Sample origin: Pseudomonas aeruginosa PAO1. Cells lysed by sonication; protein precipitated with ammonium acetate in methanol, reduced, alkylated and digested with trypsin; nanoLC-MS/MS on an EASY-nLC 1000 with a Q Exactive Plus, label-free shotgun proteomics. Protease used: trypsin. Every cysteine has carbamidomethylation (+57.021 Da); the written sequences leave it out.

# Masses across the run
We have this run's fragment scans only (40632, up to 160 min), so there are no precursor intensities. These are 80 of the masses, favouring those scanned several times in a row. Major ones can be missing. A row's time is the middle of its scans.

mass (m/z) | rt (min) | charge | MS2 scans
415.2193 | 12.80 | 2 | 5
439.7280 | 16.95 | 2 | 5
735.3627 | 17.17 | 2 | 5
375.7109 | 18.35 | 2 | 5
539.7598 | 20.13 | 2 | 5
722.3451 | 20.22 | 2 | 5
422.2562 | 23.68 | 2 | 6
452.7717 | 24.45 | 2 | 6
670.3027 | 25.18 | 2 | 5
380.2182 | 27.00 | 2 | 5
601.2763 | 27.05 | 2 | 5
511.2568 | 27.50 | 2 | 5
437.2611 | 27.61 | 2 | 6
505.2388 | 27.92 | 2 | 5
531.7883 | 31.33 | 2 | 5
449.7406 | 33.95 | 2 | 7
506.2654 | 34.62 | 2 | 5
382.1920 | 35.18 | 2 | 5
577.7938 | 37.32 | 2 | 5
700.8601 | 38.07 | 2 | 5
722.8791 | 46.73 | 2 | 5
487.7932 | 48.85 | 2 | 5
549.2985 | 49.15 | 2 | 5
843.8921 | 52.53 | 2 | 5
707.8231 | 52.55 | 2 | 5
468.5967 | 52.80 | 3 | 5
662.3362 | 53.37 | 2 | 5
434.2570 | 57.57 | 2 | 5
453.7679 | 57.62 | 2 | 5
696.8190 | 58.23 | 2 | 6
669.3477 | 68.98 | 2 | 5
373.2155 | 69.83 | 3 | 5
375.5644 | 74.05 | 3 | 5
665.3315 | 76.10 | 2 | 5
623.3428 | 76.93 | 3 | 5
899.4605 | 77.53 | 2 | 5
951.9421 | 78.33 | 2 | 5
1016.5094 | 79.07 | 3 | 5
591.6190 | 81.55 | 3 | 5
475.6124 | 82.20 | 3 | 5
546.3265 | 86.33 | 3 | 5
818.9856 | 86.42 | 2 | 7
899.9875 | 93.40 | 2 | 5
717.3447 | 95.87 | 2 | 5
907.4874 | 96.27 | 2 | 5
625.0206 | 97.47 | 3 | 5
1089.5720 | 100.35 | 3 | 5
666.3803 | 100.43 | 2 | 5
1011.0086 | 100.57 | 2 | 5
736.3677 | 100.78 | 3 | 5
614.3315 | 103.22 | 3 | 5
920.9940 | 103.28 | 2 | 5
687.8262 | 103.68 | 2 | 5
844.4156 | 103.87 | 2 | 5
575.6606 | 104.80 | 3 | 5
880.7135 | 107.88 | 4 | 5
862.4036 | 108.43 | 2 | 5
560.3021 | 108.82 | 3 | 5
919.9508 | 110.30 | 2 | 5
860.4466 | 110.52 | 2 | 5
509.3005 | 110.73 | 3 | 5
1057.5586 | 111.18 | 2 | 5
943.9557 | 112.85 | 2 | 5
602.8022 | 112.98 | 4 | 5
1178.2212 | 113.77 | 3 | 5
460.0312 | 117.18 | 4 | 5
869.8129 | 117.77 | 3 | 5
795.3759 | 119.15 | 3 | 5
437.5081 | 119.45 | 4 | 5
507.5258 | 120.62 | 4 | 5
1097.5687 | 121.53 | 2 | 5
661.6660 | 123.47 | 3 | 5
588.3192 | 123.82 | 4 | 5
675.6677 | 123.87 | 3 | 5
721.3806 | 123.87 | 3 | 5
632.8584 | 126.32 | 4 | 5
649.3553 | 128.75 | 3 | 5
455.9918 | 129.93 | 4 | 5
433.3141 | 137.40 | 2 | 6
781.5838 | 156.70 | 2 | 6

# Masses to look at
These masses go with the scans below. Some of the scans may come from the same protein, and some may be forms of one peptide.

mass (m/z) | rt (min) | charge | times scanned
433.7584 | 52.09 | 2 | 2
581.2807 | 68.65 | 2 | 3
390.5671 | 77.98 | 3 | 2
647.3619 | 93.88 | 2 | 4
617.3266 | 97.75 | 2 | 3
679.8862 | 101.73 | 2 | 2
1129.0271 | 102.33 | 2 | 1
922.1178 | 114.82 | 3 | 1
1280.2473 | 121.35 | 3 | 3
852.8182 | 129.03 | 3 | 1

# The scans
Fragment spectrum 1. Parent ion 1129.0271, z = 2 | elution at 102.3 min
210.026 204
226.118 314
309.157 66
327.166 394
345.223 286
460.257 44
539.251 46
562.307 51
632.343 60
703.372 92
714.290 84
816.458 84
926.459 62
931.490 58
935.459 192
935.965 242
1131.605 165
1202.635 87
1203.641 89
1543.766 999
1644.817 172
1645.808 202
Call: EEEPQTPDEASLDLAATDGIR - firm
From: PvdP (pvdP, Q9I188)
Ions assigned: 1543.766 [y15], 327.166 [internal-PQT], 226.118 [internal-PQ], 345.223 [y3], 935.965 [y18^2 iso1], 1645.808 [y16 iso1], 935.459 [y18^2], 1644.817 [y16], 1131.605 [y11], 703.372 [y7], 1203.641 [y12 iso1], 1202.635 [y12], 816.458 [y8], 714.290 [b6], 309.157 [internal-PQT-H2O], 926.459 [y18-H2O^2], 632.343 [y6], 931.490 [y9], 539.251 [internal-PQTPD], 460.257 [y4]

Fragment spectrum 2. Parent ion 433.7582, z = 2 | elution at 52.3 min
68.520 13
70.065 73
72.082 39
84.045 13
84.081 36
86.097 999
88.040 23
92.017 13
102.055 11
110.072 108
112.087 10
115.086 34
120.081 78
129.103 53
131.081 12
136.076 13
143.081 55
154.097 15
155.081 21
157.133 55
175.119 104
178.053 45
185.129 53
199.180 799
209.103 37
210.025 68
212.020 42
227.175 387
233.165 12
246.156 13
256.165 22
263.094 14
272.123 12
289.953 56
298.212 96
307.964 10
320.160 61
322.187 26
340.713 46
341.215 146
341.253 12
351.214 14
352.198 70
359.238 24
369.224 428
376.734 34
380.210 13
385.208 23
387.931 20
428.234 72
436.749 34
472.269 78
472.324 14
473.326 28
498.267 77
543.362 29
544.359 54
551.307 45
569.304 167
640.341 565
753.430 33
Call: LLAAEPPR - firm
From: PvdP (pvdP, Q9I188)
Ions assigned: 86.097 [Imm-L/I], 199.180 [a2], 640.341 [y6], 369.224 [y3], 227.175 [b2], 569.304 [y5], 175.119 [y1], 298.212 [b3], 498.267 [y4], 70.065 [Imm-P], 352.198 [y3-NH3], 143.081 [internal-AA], 157.133 [internal-LA-CO], 185.129 [internal-LA], 115.086 [internal-AA-CO], 753.430 [y7], 385.208 [internal-LAAE], 256.165 [internal-LAA], 351.214 [y3-H2O], 84.045 [Imm-E-H2O], 272.123 [internal-AAE], 102.055 [Imm-E], 112.087 [Imm-R-NH3]

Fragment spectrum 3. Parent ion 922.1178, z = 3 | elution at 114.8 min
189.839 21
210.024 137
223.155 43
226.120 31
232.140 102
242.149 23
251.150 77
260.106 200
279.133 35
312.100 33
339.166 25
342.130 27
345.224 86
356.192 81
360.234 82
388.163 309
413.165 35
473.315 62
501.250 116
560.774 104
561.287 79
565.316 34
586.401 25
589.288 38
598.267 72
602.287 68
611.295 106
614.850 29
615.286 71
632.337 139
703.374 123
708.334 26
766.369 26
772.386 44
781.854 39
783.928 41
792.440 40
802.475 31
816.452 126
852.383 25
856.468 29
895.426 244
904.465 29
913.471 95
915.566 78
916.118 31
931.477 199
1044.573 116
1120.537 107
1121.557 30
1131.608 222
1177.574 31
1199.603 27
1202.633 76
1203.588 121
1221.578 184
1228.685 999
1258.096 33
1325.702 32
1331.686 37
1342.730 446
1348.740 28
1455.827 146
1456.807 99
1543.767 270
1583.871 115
Relative to scan 1, the neutral mass is about 507.29 Da heavier. Recurring here: scan 1's y3, y6, y7, y8, y9, y11, y12 and y15. Moved by the same mass: that scan's b6 to 1221.578 (b10 here).
Call: HLTREEEPQTPDEASLDLAATDGIR - firm
From: PvdP (pvdP, Q9I188)
Ions assigned: 1543.767 [y15], 895.426 [b7], 1131.608 [y11], 931.477 [y9], 1221.578 [b10], 632.337 [y6], 816.452 [y8], 703.374 [y7], 1203.588 [b10-H2O], 1044.573 [y10], 1120.537 [b9], 611.295 [b10^2], 560.774 [b9^2], 913.471 [y9-H2O], 345.224 [y3], 251.150 [b2], 1202.633 [y12], 602.287 [b10-H2O^2], 772.386 [y15^2], 223.155 [a2], 781.854 [b13^2], 1331.686 [y13], 413.165 [internal-PDEA], 916.118 [precursor-H2O^3], 226.120 [internal-PQ], 342.130 [internal-PDE], 766.369 [b6], 708.334 [b12-H2O^2], 852.383 [b15-NH3^2]

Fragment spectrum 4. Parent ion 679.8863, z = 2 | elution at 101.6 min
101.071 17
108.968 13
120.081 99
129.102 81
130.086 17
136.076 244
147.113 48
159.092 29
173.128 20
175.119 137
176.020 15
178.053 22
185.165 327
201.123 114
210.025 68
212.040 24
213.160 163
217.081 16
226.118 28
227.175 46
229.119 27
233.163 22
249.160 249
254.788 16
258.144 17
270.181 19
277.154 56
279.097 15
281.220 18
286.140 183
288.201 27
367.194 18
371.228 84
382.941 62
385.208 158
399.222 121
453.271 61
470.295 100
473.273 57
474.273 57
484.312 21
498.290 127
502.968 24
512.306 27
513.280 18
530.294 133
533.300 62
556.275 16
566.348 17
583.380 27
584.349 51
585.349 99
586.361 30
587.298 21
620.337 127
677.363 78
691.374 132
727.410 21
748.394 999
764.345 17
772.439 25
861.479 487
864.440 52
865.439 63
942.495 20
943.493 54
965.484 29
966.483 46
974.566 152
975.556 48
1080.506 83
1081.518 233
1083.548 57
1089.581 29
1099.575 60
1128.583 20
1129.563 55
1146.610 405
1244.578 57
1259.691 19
Call: VLGDLLGASSASIR - firm
From: PvdP (pvdP, Q9I188)
Ions assigned: 748.394 [y8], 861.479 [y9], 1146.610 [y12], 185.165 [a2], 286.140 [internal-LGD], 213.160 [b2], 385.208 [b4], 974.566 [y10], 175.119 [y1], 691.374 [y7], 498.290 [b5], 620.337 [y6], 399.222 [internal-LGDL], 201.123 [internal-SI], 470.295 [a5], 533.300 [y5], 227.175 [internal-LL], 1089.581 [y11], 229.119 [internal-DL], 288.201 [y2], 173.128 [internal-SI-CO], 270.181 [b3], 1259.691 [y13], 367.194 [b4-H2O]

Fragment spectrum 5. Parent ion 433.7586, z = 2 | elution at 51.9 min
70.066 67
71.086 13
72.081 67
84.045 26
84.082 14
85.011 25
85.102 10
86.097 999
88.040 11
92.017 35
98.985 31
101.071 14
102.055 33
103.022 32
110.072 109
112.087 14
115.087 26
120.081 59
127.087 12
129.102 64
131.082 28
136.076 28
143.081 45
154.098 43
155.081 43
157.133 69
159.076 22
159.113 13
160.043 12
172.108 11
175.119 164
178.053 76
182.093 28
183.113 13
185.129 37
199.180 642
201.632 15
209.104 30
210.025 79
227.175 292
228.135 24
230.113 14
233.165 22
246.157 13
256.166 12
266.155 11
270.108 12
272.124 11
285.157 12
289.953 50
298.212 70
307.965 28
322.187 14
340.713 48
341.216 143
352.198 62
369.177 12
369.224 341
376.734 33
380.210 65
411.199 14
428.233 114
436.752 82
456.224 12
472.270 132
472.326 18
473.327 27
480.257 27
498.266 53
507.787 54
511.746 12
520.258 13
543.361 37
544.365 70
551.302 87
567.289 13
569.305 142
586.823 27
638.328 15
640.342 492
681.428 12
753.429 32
Same precursor as scan 2 and at about the same time. Shared peaks include that scan's b2, b3, y1, y3, y4, y5, y6 and y7.
Call: LLAAEPPR - firm
From: PvdP (pvdP, Q9I188)
Ions assigned: 86.097 [Imm-L/I], 199.180 [a2], 640.342 [y6], 369.224 [y3], 227.175 [b2], 175.119 [y1], 569.305 [y5], 298.212 [b3], 157.133 [internal-LA-CO], 70.066 [Imm-P], 352.198 [y3-NH3], 498.266 [y4], 143.081 [internal-AA], 185.129 [internal-LA], 102.055 [Imm-E], 753.429 [y7], 480.257 [y4-H2O], 84.045 [Imm-E-H2O], 115.087 [internal-AA-CO], 112.087 [Imm-R-NH3], 285.157 [y5^2], 256.166 [internal-LAA], 369.177 [internal-AAEP], 272.124 [internal-AAE]

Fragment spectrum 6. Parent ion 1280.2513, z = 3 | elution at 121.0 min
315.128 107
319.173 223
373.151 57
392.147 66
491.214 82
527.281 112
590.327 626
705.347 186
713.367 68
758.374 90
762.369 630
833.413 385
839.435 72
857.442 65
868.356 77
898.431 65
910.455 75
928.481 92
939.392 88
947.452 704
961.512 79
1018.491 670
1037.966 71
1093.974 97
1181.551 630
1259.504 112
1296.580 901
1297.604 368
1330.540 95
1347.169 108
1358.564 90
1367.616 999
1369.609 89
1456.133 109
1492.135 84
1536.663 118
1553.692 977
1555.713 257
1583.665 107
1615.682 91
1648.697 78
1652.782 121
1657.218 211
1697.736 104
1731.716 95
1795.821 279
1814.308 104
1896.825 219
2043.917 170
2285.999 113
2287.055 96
Call: LVDQASGSVAPTHDCSAVFDEVWADYANAGDGTLSGR - firm
From: PvdP (pvdP, Q9I188)
Ions assigned: 1367.616 [y14], 1553.692 [y15], 1296.580 [y13], 947.452 [y10], 1018.491 [y11], 1181.551 [y12], 762.369 [y8], 590.327 [y6], 833.413 [y9], 1795.821 [b18], 319.173 [y3], 1896.825 [y18], 705.347 [y7], 2043.917 [y19], 1652.782 [y16], 1536.663 [y15-NH3], 2285.999 [b22], 527.281 [b5], 1456.133 [y27^2], 315.128 [internal-DQA], 1093.974 [b21^2], 928.481 [b10], 758.374 [b8], 491.214 [internal-VFDE], 910.455 [b10-H2O], 839.435 [b9-H2O], 392.147 [internal-FDE], 898.431 [b18^2], 857.442 [b9], 373.151 [internal-WAD]

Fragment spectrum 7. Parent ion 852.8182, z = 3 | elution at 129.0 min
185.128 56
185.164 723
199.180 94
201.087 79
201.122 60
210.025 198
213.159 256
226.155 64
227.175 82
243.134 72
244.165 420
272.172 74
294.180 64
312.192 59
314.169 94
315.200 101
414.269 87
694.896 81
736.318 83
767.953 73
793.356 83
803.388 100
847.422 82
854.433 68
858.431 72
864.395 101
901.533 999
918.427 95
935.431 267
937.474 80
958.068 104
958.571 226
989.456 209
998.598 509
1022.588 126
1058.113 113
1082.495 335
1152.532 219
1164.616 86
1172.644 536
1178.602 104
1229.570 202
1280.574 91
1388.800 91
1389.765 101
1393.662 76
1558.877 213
Call: LVGGDAELPGLPREGLQLVLDVAPK - good
From: PvdP (pvdP, Q9I188)
Ions assigned: 901.533 [y17^2], 185.164 [a2], 1172.644 [y23^2], 244.165 [y2], 213.159 [b2], 958.571 [y18^2 iso1], 1022.588 [y19^2], 1058.113 [y20^2], 958.068 [y18^2], 315.200 [y3], 314.169 [internal-AEL], 414.269 [y4], 201.087 [internal-AE], 767.953 [y14^2], 243.134 [internal-EL], 226.155 [y2-H2O]

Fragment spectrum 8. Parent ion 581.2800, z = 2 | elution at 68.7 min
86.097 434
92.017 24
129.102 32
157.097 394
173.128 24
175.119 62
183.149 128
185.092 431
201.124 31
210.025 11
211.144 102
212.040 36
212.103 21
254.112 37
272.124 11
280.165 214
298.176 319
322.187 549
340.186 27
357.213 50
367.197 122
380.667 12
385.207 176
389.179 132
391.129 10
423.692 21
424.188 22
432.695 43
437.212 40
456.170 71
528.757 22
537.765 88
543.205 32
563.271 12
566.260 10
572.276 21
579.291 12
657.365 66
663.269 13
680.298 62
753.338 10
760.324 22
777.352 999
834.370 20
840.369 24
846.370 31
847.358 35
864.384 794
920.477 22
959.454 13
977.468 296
Call: SPLSPNEDFR - firm
From: PvdP (pvdP, Q9I188)
Ions assigned: 777.352 [y6], 864.384 [y7], 322.187 [y2], 86.097 [Imm-L/I], 185.092 [b2], 157.097 [a2], 298.176 [b3], 977.468 [y8], 280.165 [b3-H2O], 385.207 [b4], 389.179 [y6^2], 183.149 [internal-PL-CO], 367.197 [b4-H2O], 211.144 [internal-PL], 537.765 [y9^2], 456.170 [internal-PNED], 175.119 [y1], 680.298 [y5], 357.213 [a4], 432.695 [y7^2], 437.212 [y3], 847.358 [y7-NH3], 201.124 [internal-LS], 846.370 [y7-H2O], 840.369 [b8], 173.128 [internal-LS-CO], 528.757 [y9-H2O^2], 760.324 [y6-NH3], 572.276 [precursor-H2O^2], 423.692 [y7-H2O^2], 212.103 [internal-PN], 959.454 [y8-H2O], 663.269 [y5-NH3], 380.667 [y6-NH3^2], 566.260 [y4]

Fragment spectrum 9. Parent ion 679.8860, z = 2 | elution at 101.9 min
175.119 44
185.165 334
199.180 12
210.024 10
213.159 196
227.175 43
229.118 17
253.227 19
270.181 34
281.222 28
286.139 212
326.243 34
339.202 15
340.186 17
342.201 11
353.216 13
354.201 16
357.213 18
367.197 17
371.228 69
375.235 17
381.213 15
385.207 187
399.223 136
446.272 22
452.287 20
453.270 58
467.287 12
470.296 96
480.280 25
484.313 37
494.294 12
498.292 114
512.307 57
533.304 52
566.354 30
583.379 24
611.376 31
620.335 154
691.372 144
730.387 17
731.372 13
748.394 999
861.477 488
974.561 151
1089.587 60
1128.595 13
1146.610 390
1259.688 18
Same precursor as scan 4 and at about the same time. Shared peaks include scan 4's y6, y7, y8, y9, y10, y11, y12 and y13.
Call: VLGDLLGASSASIR - firm
From: PvdP (pvdP, Q9I188)
Ions assigned: 748.394 [y8], 861.477 [y9], 1146.610 [y12], 185.165 [a2], 286.139 [internal-LGD], 213.159 [b2], 385.207 [b4], 620.335 [y6], 974.561 [y10], 691.372 [y7], 399.223 [internal-LGDL], 498.292 [b5], 470.296 [a5], 1089.587 [y11], 533.304 [y5], 175.119 [y1], 227.175 [internal-LL], 270.181 [b3], 611.376 [b6], 480.280 [b5-H2O], 583.379 [a6], 446.272 [y4], 1259.688 [y13], 357.213 [a4], 367.197 [b4-H2O], 375.235 [y3], 229.118 [internal-DL], 730.387 [y8-H2O], 1128.595 [y12-H2O], 731.372 [y8-NH3], 199.180 [internal-LL-CO], 342.201 [internal-DLL]

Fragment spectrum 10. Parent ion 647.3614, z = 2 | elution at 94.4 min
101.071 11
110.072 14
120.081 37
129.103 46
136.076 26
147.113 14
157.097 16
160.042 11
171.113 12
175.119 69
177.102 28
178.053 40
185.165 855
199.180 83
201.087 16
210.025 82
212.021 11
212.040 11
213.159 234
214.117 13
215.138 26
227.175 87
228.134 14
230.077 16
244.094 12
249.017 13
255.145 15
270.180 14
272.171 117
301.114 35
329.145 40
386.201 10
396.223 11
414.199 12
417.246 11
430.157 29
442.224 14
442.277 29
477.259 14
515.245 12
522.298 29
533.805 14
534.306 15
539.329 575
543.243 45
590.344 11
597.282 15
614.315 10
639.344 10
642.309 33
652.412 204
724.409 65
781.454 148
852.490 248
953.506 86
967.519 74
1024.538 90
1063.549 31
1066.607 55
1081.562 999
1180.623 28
Call: LVGGDAELPGLPR - firm
From: PvdP (pvdP, Q9I188)
Ions assigned: 1081.562 [y11], 185.165 [a2], 539.329 [y5], 852.490 [y8], 213.159 [b2], 652.412 [y6], 781.454 [y7], 272.171 [y2], 1024.538 [y10], 967.519 [y9], 175.119 [y1], 129.103 [internal-VG-CO], 329.145 [internal-VGGD], 301.114 [internal-GGDA], 642.309 [b7], 1063.549 [y11-H2O], 442.277 [y4], 522.298 [y5-NH3], 1180.623 [y12], 230.077 [internal-GGD], 201.087 [internal-AE], 157.097 [internal-VG], 255.145 [y2-NH3], 442.224 [b5], 270.180 [b3], 214.117 [internal-VGG], 244.094 [internal-GDA], 171.113 [internal-GL], 614.315 [a7]

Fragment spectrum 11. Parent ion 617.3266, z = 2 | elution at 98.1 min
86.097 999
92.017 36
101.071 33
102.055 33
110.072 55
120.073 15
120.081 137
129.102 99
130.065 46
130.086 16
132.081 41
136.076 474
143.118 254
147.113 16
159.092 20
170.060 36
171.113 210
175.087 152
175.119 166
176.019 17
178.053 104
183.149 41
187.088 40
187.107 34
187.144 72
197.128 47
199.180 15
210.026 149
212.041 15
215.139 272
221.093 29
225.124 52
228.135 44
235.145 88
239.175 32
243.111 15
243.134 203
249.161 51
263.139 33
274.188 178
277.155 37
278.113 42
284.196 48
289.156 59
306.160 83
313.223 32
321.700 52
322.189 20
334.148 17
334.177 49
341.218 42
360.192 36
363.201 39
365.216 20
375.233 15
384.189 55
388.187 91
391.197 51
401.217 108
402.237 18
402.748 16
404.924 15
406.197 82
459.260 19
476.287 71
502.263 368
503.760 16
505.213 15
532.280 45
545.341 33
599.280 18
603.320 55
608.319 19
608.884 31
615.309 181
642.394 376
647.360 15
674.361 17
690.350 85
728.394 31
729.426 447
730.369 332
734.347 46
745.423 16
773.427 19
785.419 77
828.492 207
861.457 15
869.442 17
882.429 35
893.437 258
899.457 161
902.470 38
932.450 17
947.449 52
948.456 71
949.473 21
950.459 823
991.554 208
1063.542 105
Call: GLIGYLDTPER - firm
From: PvdP (pvdP, Q9I188)
Ions assigned: 86.097 [Imm-L/I], 950.459 [y8], 136.076 [Imm-Y], 502.263 [y4], 730.369 [y6], 893.437 [y7], 143.118 [a2], 171.113 [b2], 175.119 [y1], 401.217 [y3], 1063.542 [y9], 384.189 [y3-NH3], 249.161 [internal-YL-CO], 334.177 [internal-IGY], 284.196 [b3], 532.280 [y9^2], 341.218 [b4], 277.155 [internal-YL], 102.055 [Imm-E], 313.223 [a4], 221.093 [internal-GY], 608.319 [precursor-H2O^2], 599.280 [y5-H2O], 932.450 [y8-H2O]

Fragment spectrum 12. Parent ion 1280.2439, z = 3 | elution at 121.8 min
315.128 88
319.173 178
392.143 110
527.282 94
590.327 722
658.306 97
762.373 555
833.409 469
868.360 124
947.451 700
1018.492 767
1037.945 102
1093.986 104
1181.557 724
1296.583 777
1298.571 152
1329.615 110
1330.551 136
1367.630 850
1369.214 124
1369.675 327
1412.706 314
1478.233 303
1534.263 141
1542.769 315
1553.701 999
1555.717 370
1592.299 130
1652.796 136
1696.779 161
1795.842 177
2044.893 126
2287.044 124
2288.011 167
Same precursor as scan 6. Shared peaks include scan 6's y9, y10, y11, y12, y13, y14, y15 and y16.
Call: LVDQASGSVAPTHDCSAVFDEVWADYANAGDGTLSGR - good
From: PvdP (pvdP, Q9I188)
Ions assigned: 1553.701 [y15], 1367.630 [y14], 1296.583 [y13], 1018.492 [y11], 1181.557 [y12], 590.327 [y6], 947.451 [y10], 762.373 [y8], 833.409 [y9], 319.173 [y3], 1795.842 [b18], 1696.779 [b17], 1652.796 [y16], 1329.615 [b25^2], 392.143 [internal-FDE], 1093.986 [b21^2], 527.282 [b5]

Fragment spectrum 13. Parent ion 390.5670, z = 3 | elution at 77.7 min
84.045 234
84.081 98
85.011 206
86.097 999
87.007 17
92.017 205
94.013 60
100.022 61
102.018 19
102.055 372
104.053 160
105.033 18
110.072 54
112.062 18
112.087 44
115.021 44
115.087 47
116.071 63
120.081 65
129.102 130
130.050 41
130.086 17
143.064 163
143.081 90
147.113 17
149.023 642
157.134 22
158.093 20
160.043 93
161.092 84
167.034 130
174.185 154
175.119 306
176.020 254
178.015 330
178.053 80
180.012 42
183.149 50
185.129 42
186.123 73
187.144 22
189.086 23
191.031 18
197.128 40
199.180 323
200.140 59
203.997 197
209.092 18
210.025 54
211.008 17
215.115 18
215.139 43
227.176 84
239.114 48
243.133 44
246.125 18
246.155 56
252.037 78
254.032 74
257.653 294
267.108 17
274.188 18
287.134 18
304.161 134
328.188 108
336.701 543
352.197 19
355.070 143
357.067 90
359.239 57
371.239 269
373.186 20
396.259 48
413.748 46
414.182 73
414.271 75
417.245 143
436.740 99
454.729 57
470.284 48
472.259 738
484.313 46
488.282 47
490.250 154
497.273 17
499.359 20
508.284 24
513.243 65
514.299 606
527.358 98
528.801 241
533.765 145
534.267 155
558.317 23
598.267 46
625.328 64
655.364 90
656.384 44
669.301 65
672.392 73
Call: AKITLEPLER - good
From: DNA-directed RNA polymerase subunit alpha (rpoA, O52760)
Ions assigned: 86.097 [Imm-L/I], 514.299 [y4], 102.055 [Imm-E], 175.119 [y1], 257.653 [y4^2], 84.045 [Imm-E-H2O], 417.245 [y3], 304.161 [y2], 527.358 [b5], 84.081 [Imm-K-NH3], 414.271 [b4], 625.328 [y5-H2O], 200.140 [b2], 396.259 [b4-H2O], 112.087 [Imm-R-NH3], 499.359 [a5], 158.093 [y1-NH3], 287.134 [y2-NH3], 497.273 [y4-NH3]

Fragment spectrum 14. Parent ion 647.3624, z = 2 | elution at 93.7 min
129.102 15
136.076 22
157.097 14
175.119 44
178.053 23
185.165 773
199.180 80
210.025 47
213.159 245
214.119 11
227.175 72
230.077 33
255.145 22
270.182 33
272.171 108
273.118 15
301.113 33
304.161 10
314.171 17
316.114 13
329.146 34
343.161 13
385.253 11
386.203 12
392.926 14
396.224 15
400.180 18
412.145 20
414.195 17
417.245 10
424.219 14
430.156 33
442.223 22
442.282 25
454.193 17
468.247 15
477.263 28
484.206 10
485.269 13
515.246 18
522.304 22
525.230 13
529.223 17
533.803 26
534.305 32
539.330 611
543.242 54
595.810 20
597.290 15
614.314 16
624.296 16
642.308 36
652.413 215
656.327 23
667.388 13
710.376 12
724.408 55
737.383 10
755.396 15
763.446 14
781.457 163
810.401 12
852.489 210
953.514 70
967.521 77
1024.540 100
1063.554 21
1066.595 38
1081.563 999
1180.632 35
Same precursor as scan 10. Recurring here: that scan's y5, y6, y7, y8, y9, y10, y11 and y12.
Call: LVGGDAELPGLPR - firm
From: PvdP (pvdP, Q9I188)
Ions assigned: 1081.563 [y11], 185.165 [a2], 539.330 [y5], 213.159 [b2], 652.413 [y6], 852.489 [y8], 781.457 [y7], 272.171 [y2], 1024.540 [y10], 967.521 [y9], 175.119 [y1], 642.308 [b7], 1180.632 [y12], 329.146 [internal-VGGD], 230.077 [internal-GGD], 301.113 [internal-GGDA], 270.182 [b3], 255.145 [y2-NH3], 522.304 [y5-NH3], 1063.554 [y11-H2O], 314.171 [internal-AEL], 614.314 [a7], 624.296 [b7-H2O], 755.396 [b8], 129.102 [internal-VG-CO], 763.446 [y7-H2O], 424.219 [b5-H2O], 157.097 [internal-VG], 316.114 [internal-DAE], 214.119 [internal-VGG], 385.253 [y3], 737.383 [b8-H2O]
Probably mixed in: LLLTQGHLLER, 2+, precursor 646.89. Ions: 227.175 [b2], 304.161 [y2], 417.245 [y3], 667.388 [y5], 724.408 [y6], 953.514 [y8], 1066.595 [y9]

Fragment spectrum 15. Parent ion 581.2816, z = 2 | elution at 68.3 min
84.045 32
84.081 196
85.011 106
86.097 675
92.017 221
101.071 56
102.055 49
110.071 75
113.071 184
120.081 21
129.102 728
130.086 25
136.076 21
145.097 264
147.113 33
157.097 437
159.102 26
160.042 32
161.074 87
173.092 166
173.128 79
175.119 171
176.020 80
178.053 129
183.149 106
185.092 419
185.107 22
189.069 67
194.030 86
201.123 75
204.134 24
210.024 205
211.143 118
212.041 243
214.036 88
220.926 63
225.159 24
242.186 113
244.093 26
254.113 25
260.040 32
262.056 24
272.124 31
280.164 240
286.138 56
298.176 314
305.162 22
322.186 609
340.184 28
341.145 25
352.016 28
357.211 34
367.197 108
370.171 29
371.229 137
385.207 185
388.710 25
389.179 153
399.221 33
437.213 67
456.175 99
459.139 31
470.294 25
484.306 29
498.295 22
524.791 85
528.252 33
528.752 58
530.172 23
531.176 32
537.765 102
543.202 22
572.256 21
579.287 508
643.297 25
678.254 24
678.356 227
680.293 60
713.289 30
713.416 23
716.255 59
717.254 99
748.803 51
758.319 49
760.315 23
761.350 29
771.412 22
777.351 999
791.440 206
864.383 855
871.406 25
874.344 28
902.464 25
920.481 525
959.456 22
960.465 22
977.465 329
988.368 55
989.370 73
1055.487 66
Same precursor as scan 8 and at about the same time. Recurring here: that scan's y2, y3, y5, y6, y6^2, y7, y8 and y9^2.
Call: SPLSPNEDFR - firm
From: PvdP (pvdP, Q9I188)
Ions assigned: 777.351 [y6], 864.383 [y7], 86.097 [Imm-L/I], 322.186 [y2], 157.097 [a2], 185.092 [b2], 977.465 [y8], 298.176 [b3], 280.164 [b3-H2O], 385.207 [b4], 175.119 [y1], 389.179 [y6^2], 211.143 [internal-PL], 367.197 [b4-H2O], 183.149 [internal-PL-CO], 537.765 [y9^2], 456.175 [internal-PNED], 173.128 [internal-LS-CO], 201.123 [internal-LS], 437.213 [y3], 680.293 [y5], 102.055 [Imm-E], 357.211 [a4], 84.045 [Imm-E-H2O], 244.093 [internal-NE], 341.145 [internal-PNE], 960.465 [y8-H2O iso1], 305.162 [y2-NH3], 959.456 [y8-H2O], 120.081 [Imm-F]
Probably mixed in: LKEIVPSYGR, 2+, precursor 581.34. Ions: 242.186 [b2], 371.229 [b3], 579.287 [y5], 678.356 [y6], 791.440 [y7], 920.481 [y8]

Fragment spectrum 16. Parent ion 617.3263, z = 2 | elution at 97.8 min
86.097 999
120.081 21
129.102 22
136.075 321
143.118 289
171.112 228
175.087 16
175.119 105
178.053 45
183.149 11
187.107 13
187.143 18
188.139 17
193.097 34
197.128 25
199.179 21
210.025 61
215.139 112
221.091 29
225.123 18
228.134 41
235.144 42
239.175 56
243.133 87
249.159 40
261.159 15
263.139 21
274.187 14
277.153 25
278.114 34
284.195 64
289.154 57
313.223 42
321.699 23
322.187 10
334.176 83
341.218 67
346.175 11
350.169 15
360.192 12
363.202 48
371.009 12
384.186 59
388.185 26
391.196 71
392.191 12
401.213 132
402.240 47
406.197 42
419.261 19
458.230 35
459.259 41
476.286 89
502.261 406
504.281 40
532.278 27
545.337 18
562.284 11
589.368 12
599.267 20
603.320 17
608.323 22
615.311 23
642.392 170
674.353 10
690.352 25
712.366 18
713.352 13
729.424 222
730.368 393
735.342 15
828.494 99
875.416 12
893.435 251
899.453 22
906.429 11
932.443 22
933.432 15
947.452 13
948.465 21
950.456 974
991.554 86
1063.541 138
Same precursor as scan 11 and at about the same time. The peaks in common include that scan's y1, y3, y4, y6, y7, y8, y9 and y9^2.
Call: GLIGYLDTPER - firm
From: PvdP (pvdP, Q9I188)
Ions assigned: 86.097 [Imm-L/I], 950.456 [y8], 502.261 [y4], 730.368 [y6], 136.075 [Imm-Y], 143.118 [a2], 893.435 [y7], 171.112 [b2], 1063.541 [y9], 401.213 [y3], 175.119 [y1], 476.286 [a5], 334.176 [internal-IGY], 341.218 [b4], 284.195 [b3], 384.186 [y3-NH3], 313.223 [a4], 249.159 [internal-YL-CO], 504.281 [b5], 193.097 [internal-GY-CO], 221.091 [internal-GY], 532.278 [y9^2], 277.153 [internal-YL], 932.443 [y8-H2O], 608.323 [precursor-H2O^2], 712.366 [y6-H2O], 933.432 [y8-NH3], 713.352 [y6-NH3], 875.416 [y7-H2O]

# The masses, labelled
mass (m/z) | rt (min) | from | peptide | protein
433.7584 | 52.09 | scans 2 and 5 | LLAAEPPR | pvdP
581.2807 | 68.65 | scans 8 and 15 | SPLSPNEDFR | pvdP
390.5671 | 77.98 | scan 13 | AKITLEPLER | rpoA
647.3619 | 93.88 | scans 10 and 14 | LVGGDAELPGLPR | pvdP
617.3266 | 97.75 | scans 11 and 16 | GLIGYLDTPER | pvdP
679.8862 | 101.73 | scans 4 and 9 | VLGDLLGASSASIR | pvdP
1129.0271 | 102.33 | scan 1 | EEEPQTPDEASLDLAATDGIR | pvdP
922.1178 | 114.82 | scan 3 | HLTREEEPQTPDEASLDLAATDGIR | pvdP
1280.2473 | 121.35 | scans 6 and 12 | LVDQASGSVAPTHDCSAVFDEVWADYANAGDGTLSGR | pvdP
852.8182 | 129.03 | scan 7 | LVGGDAELPGLPREGLQLVLDVAPK | pvdP

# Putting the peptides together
- Scans 1, 2, 3, 4, 5, 6, 7, 8, 9, 10, 11, 12, 14, 15 and 16: 9 peptides of PvdP (pvdP, Q9I188). These scans cover residues 29-53, 66-90, 93-111, 114-127, 130-166 and 173-182 of its 544 residues.